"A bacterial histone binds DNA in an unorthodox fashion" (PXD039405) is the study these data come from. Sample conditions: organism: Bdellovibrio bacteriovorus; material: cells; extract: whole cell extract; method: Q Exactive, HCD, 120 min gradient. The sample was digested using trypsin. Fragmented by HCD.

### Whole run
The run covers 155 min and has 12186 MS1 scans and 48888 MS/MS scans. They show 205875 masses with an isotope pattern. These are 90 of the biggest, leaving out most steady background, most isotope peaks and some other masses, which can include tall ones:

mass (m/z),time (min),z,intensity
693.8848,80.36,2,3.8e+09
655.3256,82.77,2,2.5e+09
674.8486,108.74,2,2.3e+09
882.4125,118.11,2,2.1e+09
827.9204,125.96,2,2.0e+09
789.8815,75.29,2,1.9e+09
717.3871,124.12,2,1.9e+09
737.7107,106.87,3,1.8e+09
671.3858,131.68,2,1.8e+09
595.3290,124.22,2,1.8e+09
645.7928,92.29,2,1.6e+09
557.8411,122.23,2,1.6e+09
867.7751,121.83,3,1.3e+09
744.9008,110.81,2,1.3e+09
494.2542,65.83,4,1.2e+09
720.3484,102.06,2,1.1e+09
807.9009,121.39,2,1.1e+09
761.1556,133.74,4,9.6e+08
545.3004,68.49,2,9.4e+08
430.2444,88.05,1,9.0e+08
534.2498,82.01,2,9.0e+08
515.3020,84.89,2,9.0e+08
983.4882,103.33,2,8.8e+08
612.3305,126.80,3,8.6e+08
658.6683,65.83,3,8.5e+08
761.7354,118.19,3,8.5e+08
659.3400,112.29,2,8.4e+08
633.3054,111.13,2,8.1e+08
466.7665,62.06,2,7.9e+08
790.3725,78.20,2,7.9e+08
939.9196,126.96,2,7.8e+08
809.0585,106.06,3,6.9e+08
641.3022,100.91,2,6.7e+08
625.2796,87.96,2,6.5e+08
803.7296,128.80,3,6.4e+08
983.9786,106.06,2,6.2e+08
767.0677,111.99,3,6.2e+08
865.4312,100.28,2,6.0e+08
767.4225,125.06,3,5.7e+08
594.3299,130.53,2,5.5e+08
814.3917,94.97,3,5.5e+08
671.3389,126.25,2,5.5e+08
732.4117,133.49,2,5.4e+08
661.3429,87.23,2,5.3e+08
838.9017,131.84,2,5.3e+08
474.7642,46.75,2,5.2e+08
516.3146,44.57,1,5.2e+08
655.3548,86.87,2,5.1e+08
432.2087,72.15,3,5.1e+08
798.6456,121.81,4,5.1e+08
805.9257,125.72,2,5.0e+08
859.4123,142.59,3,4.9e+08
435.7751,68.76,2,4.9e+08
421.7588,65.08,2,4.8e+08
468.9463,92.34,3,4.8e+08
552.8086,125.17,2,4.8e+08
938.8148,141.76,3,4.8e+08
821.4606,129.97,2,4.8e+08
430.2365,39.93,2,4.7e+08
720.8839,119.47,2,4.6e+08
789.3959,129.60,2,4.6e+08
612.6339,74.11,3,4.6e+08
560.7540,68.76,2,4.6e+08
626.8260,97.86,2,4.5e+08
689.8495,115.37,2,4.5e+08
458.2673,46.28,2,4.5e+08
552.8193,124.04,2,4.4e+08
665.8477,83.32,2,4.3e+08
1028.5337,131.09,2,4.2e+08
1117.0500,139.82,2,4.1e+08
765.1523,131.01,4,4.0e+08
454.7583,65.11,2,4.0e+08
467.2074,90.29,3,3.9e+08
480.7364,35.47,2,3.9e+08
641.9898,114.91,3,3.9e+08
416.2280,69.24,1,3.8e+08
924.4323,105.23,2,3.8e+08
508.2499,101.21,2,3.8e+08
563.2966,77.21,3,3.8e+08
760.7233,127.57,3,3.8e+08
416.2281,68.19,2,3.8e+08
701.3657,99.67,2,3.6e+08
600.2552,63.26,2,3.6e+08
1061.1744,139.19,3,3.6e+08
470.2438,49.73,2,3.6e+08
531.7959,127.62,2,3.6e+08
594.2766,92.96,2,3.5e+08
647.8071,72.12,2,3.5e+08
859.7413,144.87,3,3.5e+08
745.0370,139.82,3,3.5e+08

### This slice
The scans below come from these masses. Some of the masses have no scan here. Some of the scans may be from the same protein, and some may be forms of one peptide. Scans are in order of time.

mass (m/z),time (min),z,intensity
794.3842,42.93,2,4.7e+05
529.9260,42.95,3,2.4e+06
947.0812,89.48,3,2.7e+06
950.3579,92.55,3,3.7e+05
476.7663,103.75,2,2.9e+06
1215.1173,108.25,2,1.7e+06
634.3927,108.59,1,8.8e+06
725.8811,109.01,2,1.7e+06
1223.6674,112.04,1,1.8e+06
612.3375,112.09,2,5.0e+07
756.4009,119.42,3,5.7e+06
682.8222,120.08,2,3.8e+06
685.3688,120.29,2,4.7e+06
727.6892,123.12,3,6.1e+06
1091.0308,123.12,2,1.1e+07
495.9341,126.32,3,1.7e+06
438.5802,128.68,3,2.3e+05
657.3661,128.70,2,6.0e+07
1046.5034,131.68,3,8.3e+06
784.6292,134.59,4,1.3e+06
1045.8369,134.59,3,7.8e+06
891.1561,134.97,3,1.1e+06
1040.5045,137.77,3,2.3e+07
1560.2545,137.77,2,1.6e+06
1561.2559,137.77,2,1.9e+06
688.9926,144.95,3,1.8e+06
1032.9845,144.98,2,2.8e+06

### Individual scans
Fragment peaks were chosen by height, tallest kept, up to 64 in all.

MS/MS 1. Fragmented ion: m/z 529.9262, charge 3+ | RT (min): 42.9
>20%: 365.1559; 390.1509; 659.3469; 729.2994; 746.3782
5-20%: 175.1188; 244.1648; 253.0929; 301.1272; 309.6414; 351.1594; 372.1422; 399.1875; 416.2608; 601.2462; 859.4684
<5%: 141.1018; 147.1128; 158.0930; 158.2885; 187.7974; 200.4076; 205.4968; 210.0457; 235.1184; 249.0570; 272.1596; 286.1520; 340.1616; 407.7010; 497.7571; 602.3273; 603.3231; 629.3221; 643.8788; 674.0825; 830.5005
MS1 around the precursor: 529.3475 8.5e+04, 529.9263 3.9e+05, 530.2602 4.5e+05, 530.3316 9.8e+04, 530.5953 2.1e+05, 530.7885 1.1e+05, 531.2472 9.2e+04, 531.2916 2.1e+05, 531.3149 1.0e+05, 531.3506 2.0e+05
Peptide candidates:
- DHHPNQLSGGELQR 0.99
Identified fragments: y1-NH3 158.0930, y1 175.1188, internal HP 235.1184, b2 253.0929, y2-NH3 286.1520, b5^2 301.1272, internal PNQ 340.1616, b6^2 365.1559, b3-H2O 372.1422, b3 390.1509, y3 416.2608, b5 601.2462, y5 602.3273, y6 659.3469, b6 729.2994, y7 746.3782, y8 859.4684

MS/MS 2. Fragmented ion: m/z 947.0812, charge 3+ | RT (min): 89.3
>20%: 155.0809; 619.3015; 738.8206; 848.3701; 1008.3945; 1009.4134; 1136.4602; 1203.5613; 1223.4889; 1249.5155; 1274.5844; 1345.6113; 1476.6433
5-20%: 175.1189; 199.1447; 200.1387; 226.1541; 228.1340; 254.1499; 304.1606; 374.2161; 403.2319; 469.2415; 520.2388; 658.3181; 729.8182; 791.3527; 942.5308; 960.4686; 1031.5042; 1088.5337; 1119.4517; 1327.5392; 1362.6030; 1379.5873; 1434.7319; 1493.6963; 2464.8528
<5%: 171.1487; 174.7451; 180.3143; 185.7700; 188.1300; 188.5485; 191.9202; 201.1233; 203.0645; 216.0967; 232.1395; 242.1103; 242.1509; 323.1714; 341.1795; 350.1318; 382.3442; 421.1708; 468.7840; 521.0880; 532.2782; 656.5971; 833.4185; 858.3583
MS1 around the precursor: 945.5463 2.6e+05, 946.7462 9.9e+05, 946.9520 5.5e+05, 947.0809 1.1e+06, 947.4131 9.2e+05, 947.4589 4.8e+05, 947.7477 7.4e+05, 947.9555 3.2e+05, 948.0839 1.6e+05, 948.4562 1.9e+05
Peptide candidates:
- NLTTGGNC(cam)TGASDIPGVSQC(cam)GGDSEVER selected as M+1 0.99
Identified fragments: internal PG 155.0809, y1 175.1189, a2 200.1387, internal SD 203.0645, internal SQ 216.0967, b2 228.1340, internal PGV 254.1499, y2 304.1606, internal PGVS 341.1795, y3 403.2319, b5-H2O 469.2415, y4 532.2782, y5 619.3015, b7 658.3181, y14-H2O^2 729.8182, y14^2 738.8206, y7 791.3527, y8 848.3701, y9 1008.3945, y10-NH3 1119.4517, y10 1136.4602, y11 1223.4889, b13 1249.5155, b14 1362.6030, y13 1379.5873, y14 1476.6433

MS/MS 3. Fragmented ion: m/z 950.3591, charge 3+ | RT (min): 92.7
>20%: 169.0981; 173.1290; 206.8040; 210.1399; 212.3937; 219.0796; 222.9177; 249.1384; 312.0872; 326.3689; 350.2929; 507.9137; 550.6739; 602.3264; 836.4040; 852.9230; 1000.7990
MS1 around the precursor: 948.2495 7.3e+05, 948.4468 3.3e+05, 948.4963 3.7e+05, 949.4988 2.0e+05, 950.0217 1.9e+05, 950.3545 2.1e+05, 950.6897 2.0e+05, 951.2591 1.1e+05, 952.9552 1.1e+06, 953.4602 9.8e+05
Peptide candidates: not identified

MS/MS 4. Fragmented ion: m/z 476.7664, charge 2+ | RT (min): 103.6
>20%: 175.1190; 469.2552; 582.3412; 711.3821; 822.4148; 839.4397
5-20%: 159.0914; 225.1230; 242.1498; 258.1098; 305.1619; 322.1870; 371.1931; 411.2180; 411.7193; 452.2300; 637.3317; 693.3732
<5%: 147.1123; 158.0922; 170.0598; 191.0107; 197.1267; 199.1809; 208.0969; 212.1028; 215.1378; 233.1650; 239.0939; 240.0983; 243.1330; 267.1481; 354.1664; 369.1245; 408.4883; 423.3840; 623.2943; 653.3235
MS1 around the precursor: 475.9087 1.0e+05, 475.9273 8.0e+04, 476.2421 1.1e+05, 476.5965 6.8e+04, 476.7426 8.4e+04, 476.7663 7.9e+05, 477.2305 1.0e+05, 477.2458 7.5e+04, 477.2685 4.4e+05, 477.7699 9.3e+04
Peptide candidates:
- IQELFFR 0.99
Identified fragments: y1-NH3 158.0922, y1 175.1190, internal EL-CO 215.1378, b2-NH3 225.1230, internal QE-H2O 240.0983, b2 242.1498, internal EL 243.1330, internal QE 258.1098, y2-NH3 305.1619, y2 322.1870, b3-NH3 354.1664, b3 371.1931, y6-H2O^2 411.2180, y6-H2O^2 iso1 411.7193, y3-NH3 452.2300, y3 469.2552, y4 582.3412, y5-H2O 693.3732, y5 711.3821, y6-NH3 822.4148, y6 839.4397

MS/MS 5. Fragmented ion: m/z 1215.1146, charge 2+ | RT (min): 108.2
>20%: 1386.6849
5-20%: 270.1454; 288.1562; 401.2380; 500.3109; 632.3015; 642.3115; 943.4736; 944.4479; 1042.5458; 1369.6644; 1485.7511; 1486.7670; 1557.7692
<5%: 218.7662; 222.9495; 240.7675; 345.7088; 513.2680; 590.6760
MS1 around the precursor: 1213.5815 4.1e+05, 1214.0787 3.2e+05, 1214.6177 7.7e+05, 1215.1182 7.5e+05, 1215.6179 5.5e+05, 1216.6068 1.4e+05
Peptide candidates: unidentified
Several fragments fit a peptide of similar m/z: SSLLVEDQAVPTGSAVEIDNQQK (2+), giving b3 288.1562, b4 401.2380, b5 500.3109, y5 632.3015, b9 943.4736, b10 1042.5458, y13 1386.6849, y14 1485.7511

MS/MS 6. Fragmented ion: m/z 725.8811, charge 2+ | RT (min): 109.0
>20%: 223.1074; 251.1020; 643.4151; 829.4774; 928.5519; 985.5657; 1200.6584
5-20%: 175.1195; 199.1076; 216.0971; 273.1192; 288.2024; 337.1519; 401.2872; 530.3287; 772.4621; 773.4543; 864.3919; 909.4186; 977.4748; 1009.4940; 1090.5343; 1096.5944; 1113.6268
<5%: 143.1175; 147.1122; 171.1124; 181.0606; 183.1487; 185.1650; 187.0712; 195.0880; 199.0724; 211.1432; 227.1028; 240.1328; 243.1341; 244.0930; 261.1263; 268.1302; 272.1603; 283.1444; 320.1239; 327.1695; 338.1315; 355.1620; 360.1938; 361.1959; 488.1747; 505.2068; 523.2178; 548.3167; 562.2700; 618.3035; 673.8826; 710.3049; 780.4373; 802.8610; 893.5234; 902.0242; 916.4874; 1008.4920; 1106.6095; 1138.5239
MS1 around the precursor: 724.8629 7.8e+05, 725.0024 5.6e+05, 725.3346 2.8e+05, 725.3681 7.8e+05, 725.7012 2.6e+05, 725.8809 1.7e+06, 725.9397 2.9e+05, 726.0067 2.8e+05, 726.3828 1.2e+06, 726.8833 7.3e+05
Peptide candidates:
- SYSQGVGELEILR 0.99
Identified fragments: y1 175.1195, internal GE 187.0712, internal SQ 216.0971, a2 223.1074, internal EL 243.1341, b2 251.1020, internal SQG 273.1192, y2 288.2024, b3-H2O 320.1239, b3 338.1315, y3 401.2872, b5-H2O 505.2068, b5 523.2178, y4 530.3287, y10-H2O^2 548.3167, y5 643.4151, y6 772.4621, y7 829.4774, y8 928.5519, y9 985.5657, y10-NH3 1096.5944, y10 1113.6268, y11 1200.6584

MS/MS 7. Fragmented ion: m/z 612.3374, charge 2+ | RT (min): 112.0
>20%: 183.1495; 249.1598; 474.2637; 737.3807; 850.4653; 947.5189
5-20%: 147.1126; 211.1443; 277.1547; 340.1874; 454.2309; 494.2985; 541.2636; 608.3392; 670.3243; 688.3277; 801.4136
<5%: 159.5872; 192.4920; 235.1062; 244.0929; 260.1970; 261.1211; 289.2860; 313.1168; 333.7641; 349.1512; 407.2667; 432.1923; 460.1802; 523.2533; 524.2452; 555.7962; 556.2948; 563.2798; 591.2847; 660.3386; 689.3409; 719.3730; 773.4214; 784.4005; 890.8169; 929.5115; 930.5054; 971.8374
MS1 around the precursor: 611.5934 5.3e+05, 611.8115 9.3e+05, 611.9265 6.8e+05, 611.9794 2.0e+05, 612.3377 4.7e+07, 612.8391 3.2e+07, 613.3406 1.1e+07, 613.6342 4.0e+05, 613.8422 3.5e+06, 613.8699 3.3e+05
Peptide candidates:
- IYPLENSFIK 0.90
- LYPLENSFIK 0.10
The sequence fits with Ile and with Leu.
Identified fragments, assuming the first: y1 147.1126, internal PL-CO 183.1495, internal PL 211.1443, internal SF 235.1062, internal EN 244.0929, a2 249.1598, y2 260.1970, internal YP 261.1211, b2 277.1547, internal PLE 340.1874, internal NSF 349.1512, y3 407.2667, internal PLEN 454.2309, y8^2 474.2637, y4 494.2985, internal PLENS 541.2636, y9^2 555.7962, y9^2 iso1 556.2948, y5 608.3392, internal PLENSF 688.3277, y6-H2O 719.3730, y6 737.3807, y7 850.4653, y8-H2O 929.5115, y8 947.5189

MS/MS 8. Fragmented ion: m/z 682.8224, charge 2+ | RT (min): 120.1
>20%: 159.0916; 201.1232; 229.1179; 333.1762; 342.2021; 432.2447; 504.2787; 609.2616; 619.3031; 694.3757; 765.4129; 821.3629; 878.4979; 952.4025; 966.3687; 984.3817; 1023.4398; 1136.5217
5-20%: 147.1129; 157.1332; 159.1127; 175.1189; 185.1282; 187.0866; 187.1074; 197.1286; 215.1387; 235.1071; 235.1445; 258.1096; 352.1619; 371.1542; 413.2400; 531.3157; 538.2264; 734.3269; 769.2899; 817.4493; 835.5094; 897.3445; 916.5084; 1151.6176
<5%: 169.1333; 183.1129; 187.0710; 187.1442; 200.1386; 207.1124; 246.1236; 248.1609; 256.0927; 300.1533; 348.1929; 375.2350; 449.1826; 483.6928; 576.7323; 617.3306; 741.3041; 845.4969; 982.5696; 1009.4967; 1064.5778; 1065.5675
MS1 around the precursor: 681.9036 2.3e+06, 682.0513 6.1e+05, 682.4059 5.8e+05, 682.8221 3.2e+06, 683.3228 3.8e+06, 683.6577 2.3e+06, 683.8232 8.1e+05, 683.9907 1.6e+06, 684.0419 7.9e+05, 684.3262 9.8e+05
Peptide candidates:
- DLLAMSDDELSR 0.99
Identified fragments: internal LA-CO 157.1332, y1 175.1189, internal LA 185.1282, a2 201.1232, b2 229.1179, b3 342.2021, y3 375.2350, b4 413.2400, y4 504.2787, y5 619.3031, y6 734.3269, y7 821.3629, y8 952.4025, y9 1023.4398, y10 1136.5217

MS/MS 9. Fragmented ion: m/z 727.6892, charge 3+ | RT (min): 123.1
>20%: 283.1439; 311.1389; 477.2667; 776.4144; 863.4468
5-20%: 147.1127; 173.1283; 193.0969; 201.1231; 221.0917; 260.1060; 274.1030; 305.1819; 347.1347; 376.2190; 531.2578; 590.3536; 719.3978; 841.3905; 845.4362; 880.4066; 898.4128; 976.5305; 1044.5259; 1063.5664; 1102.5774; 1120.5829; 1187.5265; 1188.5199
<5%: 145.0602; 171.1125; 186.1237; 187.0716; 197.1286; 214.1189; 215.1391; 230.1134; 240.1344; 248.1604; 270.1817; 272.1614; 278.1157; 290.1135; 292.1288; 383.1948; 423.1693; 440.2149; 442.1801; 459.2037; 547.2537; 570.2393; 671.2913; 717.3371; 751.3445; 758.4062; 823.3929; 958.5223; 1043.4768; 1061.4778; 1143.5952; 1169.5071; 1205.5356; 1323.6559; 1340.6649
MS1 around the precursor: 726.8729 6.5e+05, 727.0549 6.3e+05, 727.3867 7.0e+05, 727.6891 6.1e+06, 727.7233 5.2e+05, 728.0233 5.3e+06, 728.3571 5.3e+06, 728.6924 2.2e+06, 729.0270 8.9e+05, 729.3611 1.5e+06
Peptide candidates:
- FYMQTGLGYGSLSGEITAGTK 0.99
Identified fragments: internal GS 145.0602, y1 147.1127, internal GL 171.1125, internal SL-CO 173.1283, internal GE 187.0716, internal GY-CO 193.0969, internal IT-H2O 197.1286, internal SL 201.1231, internal IT 215.1391, internal GY 221.0917, internal QT 230.1134, y2 248.1604, internal MQ 260.1060, internal TGL 272.1614, internal SGE 274.1030, internal GYG 278.1157, a2 283.1439, y3 305.1819, b2 311.1389, y4 376.2190, internal YMQ 423.1693, b3 442.1801, y5 477.2667, b4 570.2393, y6 590.3536, b5 671.2913, y7 719.3978, y8-H2O 758.4062, y8 776.4144, b7 841.3905, y9-H2O 845.4362, y9 863.4468, b8-H2O 880.4066, b8 898.4128, y10-H2O 958.5223, y10 976.5305, b9 1061.4778, y11 1063.5664, y12-H2O 1102.5774, y12 1120.5829, b11-H2O 1187.5265, b11-H2O iso1 1188.5199, b11 1205.5356, y14 1340.6649

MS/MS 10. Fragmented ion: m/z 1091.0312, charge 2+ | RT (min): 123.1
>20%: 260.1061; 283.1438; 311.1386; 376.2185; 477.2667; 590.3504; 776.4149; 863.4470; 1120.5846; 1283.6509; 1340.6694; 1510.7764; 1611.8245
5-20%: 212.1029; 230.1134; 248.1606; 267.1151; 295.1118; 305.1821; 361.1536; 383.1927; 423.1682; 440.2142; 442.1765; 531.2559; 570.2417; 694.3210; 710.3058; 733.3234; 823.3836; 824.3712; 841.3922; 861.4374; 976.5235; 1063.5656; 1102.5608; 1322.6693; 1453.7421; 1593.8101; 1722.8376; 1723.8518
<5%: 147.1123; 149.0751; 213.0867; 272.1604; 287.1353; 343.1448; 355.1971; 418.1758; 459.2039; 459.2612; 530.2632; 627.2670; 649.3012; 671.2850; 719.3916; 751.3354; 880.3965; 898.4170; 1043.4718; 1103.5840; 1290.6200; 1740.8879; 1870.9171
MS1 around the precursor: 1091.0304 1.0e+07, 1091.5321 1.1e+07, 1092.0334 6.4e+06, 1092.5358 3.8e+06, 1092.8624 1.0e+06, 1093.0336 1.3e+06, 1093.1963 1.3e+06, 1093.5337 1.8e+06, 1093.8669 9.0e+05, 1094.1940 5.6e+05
The same neutral mass as scan 9, in a different charge state and at about the same time. Shared peaks include scan 9's y6, y7, y8, y9, y10, y11, y12 and y14.
Peptide candidates:
- FYMQTGLGYGSLSGEITAGTK 0.99
Identified fragments: y1 147.1123, internal QT-H2O 212.1029, internal QT 230.1134, y2 248.1606, internal MQ 260.1061, internal YM-CO 267.1151, internal TGL 272.1604, a2 283.1438, internal QTG 287.1353, internal YM 295.1118, y3 305.1821, b2 311.1386, internal MQT-H2O 343.1448, internal MQT 361.1536, y4 376.2185, internal MQTG 418.1758, internal YMQ 423.1682, b3 442.1765, y5-H2O 459.2612, y5 477.2667, b4 570.2417, y6 590.3504, b5 671.2850, y7 719.3916, y8 776.4149, b7-H2O 823.3836, b7-NH3 824.3712, b7 841.3922, y18-H2O^2 861.4374, y9 863.4470, b8-H2O 880.3965, b8 898.4170, y10 976.5235, b9-H2O 1043.4718, y11 1063.5656, y12 1120.5846, y13 1283.6509, y14-H2O 1322.6693, y14 1340.6694, y15 1453.7421, y16 1510.7764, y17-H2O 1593.8101, y17 1611.8245, y19 1870.9171

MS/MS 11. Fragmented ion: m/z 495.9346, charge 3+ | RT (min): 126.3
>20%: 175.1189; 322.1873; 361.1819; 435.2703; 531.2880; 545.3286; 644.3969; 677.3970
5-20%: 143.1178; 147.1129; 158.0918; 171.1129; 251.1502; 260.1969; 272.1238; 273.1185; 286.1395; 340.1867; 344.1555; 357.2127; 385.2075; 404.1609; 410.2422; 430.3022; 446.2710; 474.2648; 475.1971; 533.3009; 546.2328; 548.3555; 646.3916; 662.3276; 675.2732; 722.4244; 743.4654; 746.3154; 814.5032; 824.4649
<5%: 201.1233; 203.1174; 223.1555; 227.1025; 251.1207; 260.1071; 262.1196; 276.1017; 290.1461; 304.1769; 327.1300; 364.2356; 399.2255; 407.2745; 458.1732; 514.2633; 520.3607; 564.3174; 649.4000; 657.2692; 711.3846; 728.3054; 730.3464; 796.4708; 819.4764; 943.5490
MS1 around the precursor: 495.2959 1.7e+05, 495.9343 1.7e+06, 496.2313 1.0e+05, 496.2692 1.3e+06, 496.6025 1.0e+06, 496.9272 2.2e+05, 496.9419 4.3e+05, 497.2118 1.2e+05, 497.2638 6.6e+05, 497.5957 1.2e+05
Peptide candidates:
- ALHLLEFMGLADR 0.99
Identified fragments: internal GL-CO 143.1178, y1-NH3 158.0918, internal GL 171.1129, y1 175.1189, internal LH-CO 223.1555, internal LH 251.1502, y2-NH3 273.1185, y2 290.1461, b3-H2O 304.1769, b3 322.1873, y3-NH3 344.1555, y3 361.1819, internal LHL 364.2356, a4 407.2745, b4 435.2703, y4 474.2648, y5-NH3 514.2633, a5 520.3607, y5 531.2880, b5 548.3555, a6 649.4000, y6 662.3276, b6 677.3970, a7 796.4708, b7 824.4649
Likely co-fragmented peptide: SGMQAAEAVVDGLIK (3+), giving y1 147.1129, y2 260.1969, b3 276.1017, b4 404.1609, y4 430.3022, b5 475.1971, y5 545.3286, b6 546.2328, y6 644.3969, b7 675.2732, y7 743.4654, b8 746.3154, y8 814.5032, y9 943.5490

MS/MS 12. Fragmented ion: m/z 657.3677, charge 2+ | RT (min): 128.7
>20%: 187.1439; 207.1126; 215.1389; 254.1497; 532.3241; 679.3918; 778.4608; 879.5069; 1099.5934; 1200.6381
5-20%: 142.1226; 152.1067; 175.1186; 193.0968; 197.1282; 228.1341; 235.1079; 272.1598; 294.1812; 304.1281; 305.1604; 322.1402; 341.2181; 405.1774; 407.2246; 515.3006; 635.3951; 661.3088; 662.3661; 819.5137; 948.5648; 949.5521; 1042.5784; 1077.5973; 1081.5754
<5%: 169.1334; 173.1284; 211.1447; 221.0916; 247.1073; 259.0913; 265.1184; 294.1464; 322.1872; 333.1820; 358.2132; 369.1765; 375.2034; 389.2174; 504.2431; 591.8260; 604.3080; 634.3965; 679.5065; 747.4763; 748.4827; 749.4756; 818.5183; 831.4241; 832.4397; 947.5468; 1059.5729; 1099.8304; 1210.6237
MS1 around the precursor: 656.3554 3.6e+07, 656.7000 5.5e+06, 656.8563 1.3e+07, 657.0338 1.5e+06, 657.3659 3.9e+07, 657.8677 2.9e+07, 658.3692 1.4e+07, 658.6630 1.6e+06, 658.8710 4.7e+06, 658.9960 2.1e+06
Peptide candidates:
- LTGYTVFPIFR 0.99
Identified fragments: y1 175.1186, a2 187.1439, internal GY-CO 193.0968, b2-H2O 197.1282, internal PI 211.1447, b2 215.1389, internal GY 221.0916, internal YT-H2O 247.1073, b3-H2O 254.1497, internal YT 265.1184, b3 272.1598, internal TGY-H2O 304.1281, y2-NH3 305.1604, internal TGY 322.1402, y2 322.1872, internal FPI 358.2132, y4-NH3 515.3006, y4 532.3241, y5-NH3 662.3661, y5 679.3918, y6 778.4608, y7 879.5069, y8 1042.5784, y9-H2O 1081.5754, y9 1099.5934, y10 1200.6381

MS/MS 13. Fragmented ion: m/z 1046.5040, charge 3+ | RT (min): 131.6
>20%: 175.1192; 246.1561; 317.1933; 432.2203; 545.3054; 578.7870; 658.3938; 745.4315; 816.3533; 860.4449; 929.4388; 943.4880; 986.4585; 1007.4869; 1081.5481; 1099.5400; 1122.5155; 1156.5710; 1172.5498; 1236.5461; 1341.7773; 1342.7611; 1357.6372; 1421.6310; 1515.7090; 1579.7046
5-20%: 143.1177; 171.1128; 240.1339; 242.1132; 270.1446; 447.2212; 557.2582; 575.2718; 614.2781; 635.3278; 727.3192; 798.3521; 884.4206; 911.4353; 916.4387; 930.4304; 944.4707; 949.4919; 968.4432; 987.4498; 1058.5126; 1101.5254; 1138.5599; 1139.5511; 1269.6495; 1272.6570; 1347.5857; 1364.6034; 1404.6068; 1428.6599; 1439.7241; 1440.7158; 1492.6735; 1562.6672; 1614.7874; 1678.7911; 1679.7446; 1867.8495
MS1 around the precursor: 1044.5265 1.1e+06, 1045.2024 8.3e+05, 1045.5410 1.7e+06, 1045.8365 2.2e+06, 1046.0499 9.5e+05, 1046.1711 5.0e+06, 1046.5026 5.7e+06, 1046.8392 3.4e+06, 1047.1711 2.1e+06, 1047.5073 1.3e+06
Peptide candidates:
- GPSLSGDMALGIGISTVSAGQNDM(ox)DSLIDAAR selected as M+2 0.99
Identified fragments: internal LG-CO 143.1177, internal LG 171.1128, y1 175.1192, b3 242.1132, y2 246.1561, y3 317.1933, y4 432.2203, y5 545.3054, internal PSLSGD 557.2582, b7 614.2781, y6 658.3938, b8-H2O 727.3192, y7 745.4315, b9-H2O 798.3521, b9 816.3533, y8 860.4449, b10-H2O 911.4353, b10 929.4388, y9-CH4SO 943.4880, b11-H2O 968.4432, b11 986.4585, y9 1007.4869, y10-CH4SO 1058.5126, b12-H2O 1081.5481, b12 1099.5400, y10 1122.5155, b13-H2O 1138.5599, b13 1156.5710, y11-CH4SO 1172.5498, y11 1236.5461, b14 1269.6495, y12-NH3 1347.5857, y13-CH4SO 1357.6372, y12 1364.6034, y13-NH3 1404.6068, y13 1421.6310, b16-H2O 1439.7241, b16-H2O iso1 1440.7158, y14 1492.6735, y15-CH4SO 1515.7090, y15-NH3 1562.6672, y15 1579.7046, y16 1678.7911

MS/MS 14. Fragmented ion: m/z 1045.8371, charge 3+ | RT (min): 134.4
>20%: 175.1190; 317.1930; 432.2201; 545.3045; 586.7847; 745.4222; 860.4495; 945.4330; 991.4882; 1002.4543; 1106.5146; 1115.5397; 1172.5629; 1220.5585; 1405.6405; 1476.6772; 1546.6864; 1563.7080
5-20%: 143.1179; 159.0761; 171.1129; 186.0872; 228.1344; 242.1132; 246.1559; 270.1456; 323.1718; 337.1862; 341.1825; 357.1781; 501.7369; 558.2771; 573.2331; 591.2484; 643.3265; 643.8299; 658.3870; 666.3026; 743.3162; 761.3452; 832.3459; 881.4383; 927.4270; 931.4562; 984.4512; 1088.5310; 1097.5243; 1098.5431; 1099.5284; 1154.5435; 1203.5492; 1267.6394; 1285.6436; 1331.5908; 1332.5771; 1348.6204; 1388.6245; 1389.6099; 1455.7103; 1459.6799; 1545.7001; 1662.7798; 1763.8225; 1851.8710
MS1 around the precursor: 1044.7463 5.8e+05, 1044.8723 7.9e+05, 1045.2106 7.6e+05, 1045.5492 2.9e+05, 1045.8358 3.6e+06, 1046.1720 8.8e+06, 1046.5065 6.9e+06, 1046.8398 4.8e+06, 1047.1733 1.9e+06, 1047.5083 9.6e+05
Peptide candidates:
- GPSLSGDM(ox)ALGIGISTVSAGQNDMDSLIDAAR 0.98
Identified fragments: internal LG-CO 143.1179, internal SA 159.0761, internal LG 171.1129, y1 175.1190, internal GQ 186.0872, internal GIG 228.1344, b3 242.1132, y2 246.1559, y3 317.1930, b4-H2O 337.1862, y4 432.2201, y5 545.3045, y6 658.3870, y12-NH3^2 666.3026, y7 745.4222, b9 832.3459, y8 860.4495, b10-CH4SO 881.4383, b10-H2O 927.4270, b10 945.4330, b11-H2O 984.4512, y9 991.4882, b11 1002.4543, b12-H2O 1097.5243, y10 1106.5146, b12 1115.5397, b13-H2O 1154.5435, b13 1172.5629, y11 1220.5585, b14-H2O 1267.6394, b14 1285.6436, y12-NH3 1331.5908, y12 1348.6204, y13 1405.6405, b16-H2O 1455.7103, y14 1476.6772, y15-H2O 1545.7001, y15-NH3 1546.6864, y15 1563.7080, y16 1662.7798, y17 1763.8225

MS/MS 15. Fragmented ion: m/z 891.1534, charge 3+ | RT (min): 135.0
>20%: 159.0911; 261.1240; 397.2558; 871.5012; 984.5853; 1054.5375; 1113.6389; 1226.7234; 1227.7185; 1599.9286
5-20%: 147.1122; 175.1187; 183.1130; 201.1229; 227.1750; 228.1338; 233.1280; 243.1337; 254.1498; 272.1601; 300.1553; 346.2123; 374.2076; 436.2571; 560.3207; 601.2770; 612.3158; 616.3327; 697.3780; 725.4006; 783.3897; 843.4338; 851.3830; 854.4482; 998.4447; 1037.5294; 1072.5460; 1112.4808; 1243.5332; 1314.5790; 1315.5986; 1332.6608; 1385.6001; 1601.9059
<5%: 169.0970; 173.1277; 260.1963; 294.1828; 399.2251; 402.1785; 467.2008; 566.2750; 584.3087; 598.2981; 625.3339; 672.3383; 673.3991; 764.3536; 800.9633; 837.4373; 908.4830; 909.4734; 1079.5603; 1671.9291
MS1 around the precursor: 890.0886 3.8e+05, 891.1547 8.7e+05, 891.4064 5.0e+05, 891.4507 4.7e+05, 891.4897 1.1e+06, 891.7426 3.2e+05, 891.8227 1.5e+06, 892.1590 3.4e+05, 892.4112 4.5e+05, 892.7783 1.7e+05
Peptide candidates:
- LSAWGTVQASAPYILELPTLYHLK 0.99
Identified fragments: y1 147.1122, W immonium 159.0911, internal AP 169.0970, a2 173.1277, b2-H2O 183.1130, b2 201.1229, internal IL 227.1750, internal VQ 228.1338, internal PY-CO 233.1280, internal LE 243.1337, b3-H2O 254.1498, y2 260.1963, internal PY 261.1240, b3 272.1601, internal PYI 374.2076, y3 397.2558, internal SAWG 402.1785, y7^2 436.2571, y4 560.3207, b6-H2O 598.2981, internal PTLYH 612.3158, internal PYILE 616.3327, y5 673.3991, b7-H2O 697.3780, internal PTLYHL 725.4006, b8 843.4338, y7 871.5012, y8 984.5853, b11-H2O 1054.5375, b11 1072.5460, y9 1113.6389, y10 1226.7234, y10 iso1 1227.7185, b13 1332.6608, y13 1599.9286

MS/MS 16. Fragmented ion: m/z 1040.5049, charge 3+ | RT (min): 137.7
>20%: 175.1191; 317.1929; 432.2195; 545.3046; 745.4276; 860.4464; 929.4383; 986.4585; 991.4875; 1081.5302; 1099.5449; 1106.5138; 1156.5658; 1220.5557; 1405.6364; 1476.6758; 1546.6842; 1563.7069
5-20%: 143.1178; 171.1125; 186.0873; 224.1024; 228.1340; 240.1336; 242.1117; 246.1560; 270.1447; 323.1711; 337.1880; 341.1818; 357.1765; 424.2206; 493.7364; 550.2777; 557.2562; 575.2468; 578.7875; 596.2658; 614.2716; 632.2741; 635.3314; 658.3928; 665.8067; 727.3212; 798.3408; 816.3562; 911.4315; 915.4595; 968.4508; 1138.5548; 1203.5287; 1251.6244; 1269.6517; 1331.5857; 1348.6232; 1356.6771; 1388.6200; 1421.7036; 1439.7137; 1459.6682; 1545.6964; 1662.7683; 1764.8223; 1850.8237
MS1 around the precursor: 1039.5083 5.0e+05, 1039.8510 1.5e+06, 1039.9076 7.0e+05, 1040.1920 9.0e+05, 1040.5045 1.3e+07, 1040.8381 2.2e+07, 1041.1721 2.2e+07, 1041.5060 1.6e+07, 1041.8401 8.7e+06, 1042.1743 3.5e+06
Relative to scan 14, the neutral mass is about 16.00 Da lighter. Shared peaks include scan 14's y9, y10, y11, y12, y13, y14, y15 and y16. Shifted by that mass: scan 14's b9 to 816.3562, b10 to 929.4383, b11 to 986.4585, b12 to 1099.5449, b13 to 1156.5658.
Peptide candidates:
- GPSLSGDMALGIGISTVSAGQNDMDSLIDAAR 0.99
Identified fragments: internal LG-CO 143.1178, internal LG 171.1125, y1 175.1191, internal GQ 186.0873, b3-H2O 224.1024, internal GIG 228.1340, b3 242.1117, y2 246.1560, y3 317.1929, b4-H2O 337.1880, b5-H2O 424.2206, y4 432.2195, y5 545.3046, internal PSLSGD 557.2562, b7-H2O 596.2658, b7 614.2716, y6 658.3928, y12-H2O^2 665.8067, y7 745.4276, b9-H2O 798.3408, b9 816.3562, y8 860.4464, b10-H2O 911.4315, b10 929.4383, b11-H2O 968.4508, b11 986.4585, y9 991.4875, b12-H2O 1081.5302, b12 1099.5449, y10 1106.5138, b13-H2O 1138.5548, b13 1156.5658, y11-NH3 1203.5287, y11 1220.5557, b14 1269.6517, y12-NH3 1331.5857, y12 1348.6232, b15 1356.6771, y13-NH3 1388.6200, y13 1405.6364, y14 1476.6758, y15-H2O 1545.6964, y15-NH3 1546.6842, y15 1563.7069, y16 1662.7683

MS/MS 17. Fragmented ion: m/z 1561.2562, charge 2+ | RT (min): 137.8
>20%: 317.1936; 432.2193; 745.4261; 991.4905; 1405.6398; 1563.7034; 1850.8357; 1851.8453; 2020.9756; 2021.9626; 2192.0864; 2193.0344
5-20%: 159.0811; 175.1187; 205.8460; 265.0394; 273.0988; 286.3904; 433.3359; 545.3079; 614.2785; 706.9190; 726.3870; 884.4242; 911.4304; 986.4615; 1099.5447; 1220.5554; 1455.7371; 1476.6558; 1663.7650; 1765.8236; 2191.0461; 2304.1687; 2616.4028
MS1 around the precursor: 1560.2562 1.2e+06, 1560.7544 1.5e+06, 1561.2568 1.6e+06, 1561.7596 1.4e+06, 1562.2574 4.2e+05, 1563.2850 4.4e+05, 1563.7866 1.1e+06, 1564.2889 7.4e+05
Peptide candidates:
- GPSLSGDMALGIGISTVSAGQNDMDSLIDAAR selected as M+2 0.99
Identified fragments: y1 175.1187, y3 317.1936, y4 432.2193, y5 545.3079, b7 614.2785, y7 745.4261, b10-H2O 911.4304, b11 986.4615, y9 991.4905, b12 1099.5447, y11 1220.5554, y13 1405.6398, y14 1476.6558, y15 1563.7034, y18 1850.8357, y18 iso1 1851.8453, y20 2020.9756, y20 iso1 2021.9626, y22 2191.0461, y23 2304.1687

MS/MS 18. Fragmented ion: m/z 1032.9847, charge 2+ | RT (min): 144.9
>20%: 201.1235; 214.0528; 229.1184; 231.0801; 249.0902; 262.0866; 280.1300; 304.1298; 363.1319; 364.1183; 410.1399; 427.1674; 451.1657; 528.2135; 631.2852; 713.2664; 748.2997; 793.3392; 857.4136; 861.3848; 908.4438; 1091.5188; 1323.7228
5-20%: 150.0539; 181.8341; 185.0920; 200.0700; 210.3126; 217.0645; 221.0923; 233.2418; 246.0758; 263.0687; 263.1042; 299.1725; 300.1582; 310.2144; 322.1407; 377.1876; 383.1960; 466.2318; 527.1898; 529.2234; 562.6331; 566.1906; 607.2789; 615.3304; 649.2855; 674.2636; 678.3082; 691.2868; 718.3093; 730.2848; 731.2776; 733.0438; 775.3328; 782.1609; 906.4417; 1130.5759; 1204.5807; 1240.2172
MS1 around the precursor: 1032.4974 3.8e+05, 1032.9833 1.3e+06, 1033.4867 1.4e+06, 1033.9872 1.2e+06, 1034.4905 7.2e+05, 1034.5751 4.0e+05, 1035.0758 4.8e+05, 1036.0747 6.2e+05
Peptide candidates:
- DLATTM(ox)SGIQGLIGYTM(ox)NF 0.99
Identified fragments: a2 201.1235, internal GY 221.0923, b2 229.1184, internal TM(ox)-H2O 231.0801, internal TM(ox) 249.0902, internal M(ox)N 262.0866, y2-NH3 263.1042, y2 280.1300, internal GIQ 299.1725, b3 300.1582, internal GYT-H2O 304.1298, internal GYT 322.1407, internal TM(ox)N 363.1319, b4-H2O 383.1960, y3-NH3 410.1399, y3 427.1674, y4 528.2135, b6-H2O 631.2852, b6 649.2855, y5 691.2868, b7-H2O 718.3093, y6-H2O 730.2848, y6-NH3 731.2776, y6 748.2997, b8-H2O 775.3328, b8 793.3392, y7 861.3848, b9 906.4417, b11 1091.5188, b12 1204.5807

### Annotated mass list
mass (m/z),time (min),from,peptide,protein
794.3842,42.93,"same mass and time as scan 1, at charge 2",DHHPNQLSGGELQR,lolD
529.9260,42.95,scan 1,DHHPNQLSGGELQR,lolD
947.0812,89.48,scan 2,NLTTGGNC(cam)TGASDIPGVSQC(cam)GGDSEVER selected as M+1,Outer membrane protein beta-barrel domain-containing protein (Q6MIH7)
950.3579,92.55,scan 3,unlabelled,-
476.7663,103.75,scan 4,IQELFFR,lolD
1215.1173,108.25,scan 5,unlabelled,-
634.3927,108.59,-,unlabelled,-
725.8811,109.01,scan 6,SYSQGVGELEILR,lolD
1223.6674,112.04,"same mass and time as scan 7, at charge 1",IYPLENSFIK,Outer membrane protein beta-barrel domain-containing protein (Q6MIH7)
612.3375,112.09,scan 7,IYPLENSFIK,Outer membrane protein beta-barrel domain-containing protein (Q6MIH7)
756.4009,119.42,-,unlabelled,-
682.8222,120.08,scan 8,DLLAMSDDELSR,lolD
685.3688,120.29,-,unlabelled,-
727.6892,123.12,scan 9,FYMQTGLGYGSLSGEITAGTK,Outer membrane protein beta-barrel domain-containing protein (Q6MIH7)
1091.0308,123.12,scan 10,FYMQTGLGYGSLSGEITAGTK,Outer membrane protein beta-barrel domain-containing protein (Q6MIH7)
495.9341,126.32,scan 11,ALHLLEFMGLADR,lolD
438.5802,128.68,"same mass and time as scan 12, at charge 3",LTGYTVFPIFR,Outer membrane protein beta-barrel domain-containing protein (Q6MIH7)
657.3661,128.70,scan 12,LTGYTVFPIFR,Outer membrane protein beta-barrel domain-containing protein (Q6MIH7)
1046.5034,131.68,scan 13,GPSLSGDMALGIGISTVSAGQNDM(ox)DSLIDAAR selected as M+2,Outer membrane protein beta-barrel domain-containing protein (Q6MIH7)
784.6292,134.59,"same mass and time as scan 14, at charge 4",GPSLSGDM(ox)ALGIGISTVSAGQNDMDSLIDAAR,Outer membrane protein beta-barrel domain-containing protein (Q6MIH7)
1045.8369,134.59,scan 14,GPSLSGDM(ox)ALGIGISTVSAGQNDMDSLIDAAR,Outer membrane protein beta-barrel domain-containing protein (Q6MIH7)
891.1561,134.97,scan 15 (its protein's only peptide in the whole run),LSAWGTVQASAPYILELPTLYHLK,menF (rests on one peptide)
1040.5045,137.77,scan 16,GPSLSGDMALGIGISTVSAGQNDMDSLIDAAR,Outer membrane protein beta-barrel domain-containing protein (Q6MIH7)
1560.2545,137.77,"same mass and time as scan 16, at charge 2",GPSLSGDMALGIGISTVSAGQNDMDSLIDAAR,Outer membrane protein beta-barrel domain-containing protein (Q6MIH7)
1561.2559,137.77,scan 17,GPSLSGDMALGIGISTVSAGQNDMDSLIDAAR selected as M+2,Outer membrane protein beta-barrel domain-containing protein (Q6MIH7)
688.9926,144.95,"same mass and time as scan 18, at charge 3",DLATTM(ox)SGIQGLIGYTM(ox)NF,Outer membrane protein beta-barrel domain-containing protein (Q6MIH7)
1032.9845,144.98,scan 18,DLATTM(ox)SGIQGLIGYTM(ox)NF,Outer membrane protein beta-barrel domain-containing protein (Q6MIH7)

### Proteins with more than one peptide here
- Scans 1, 4, 6, 8 and 11: 5 peptides of Lipoprotein-releasing system ATP-binding protein LolD (lolD, Q6MMY0). These scans cover residues 9-21, 67-78, 121-133, 135-148 and 179-185 of its 220 residues.
- Scans 2, 7, 9, 10, 12, 13, 14, 16, 17 and 18: 6 peptides of Outer membrane protein beta-barrel domain-containing protein (Bd3180, Q6MIH7). These scans cover residues 34-65, 121-162, 203-230 and 234-252 of its 252 residues.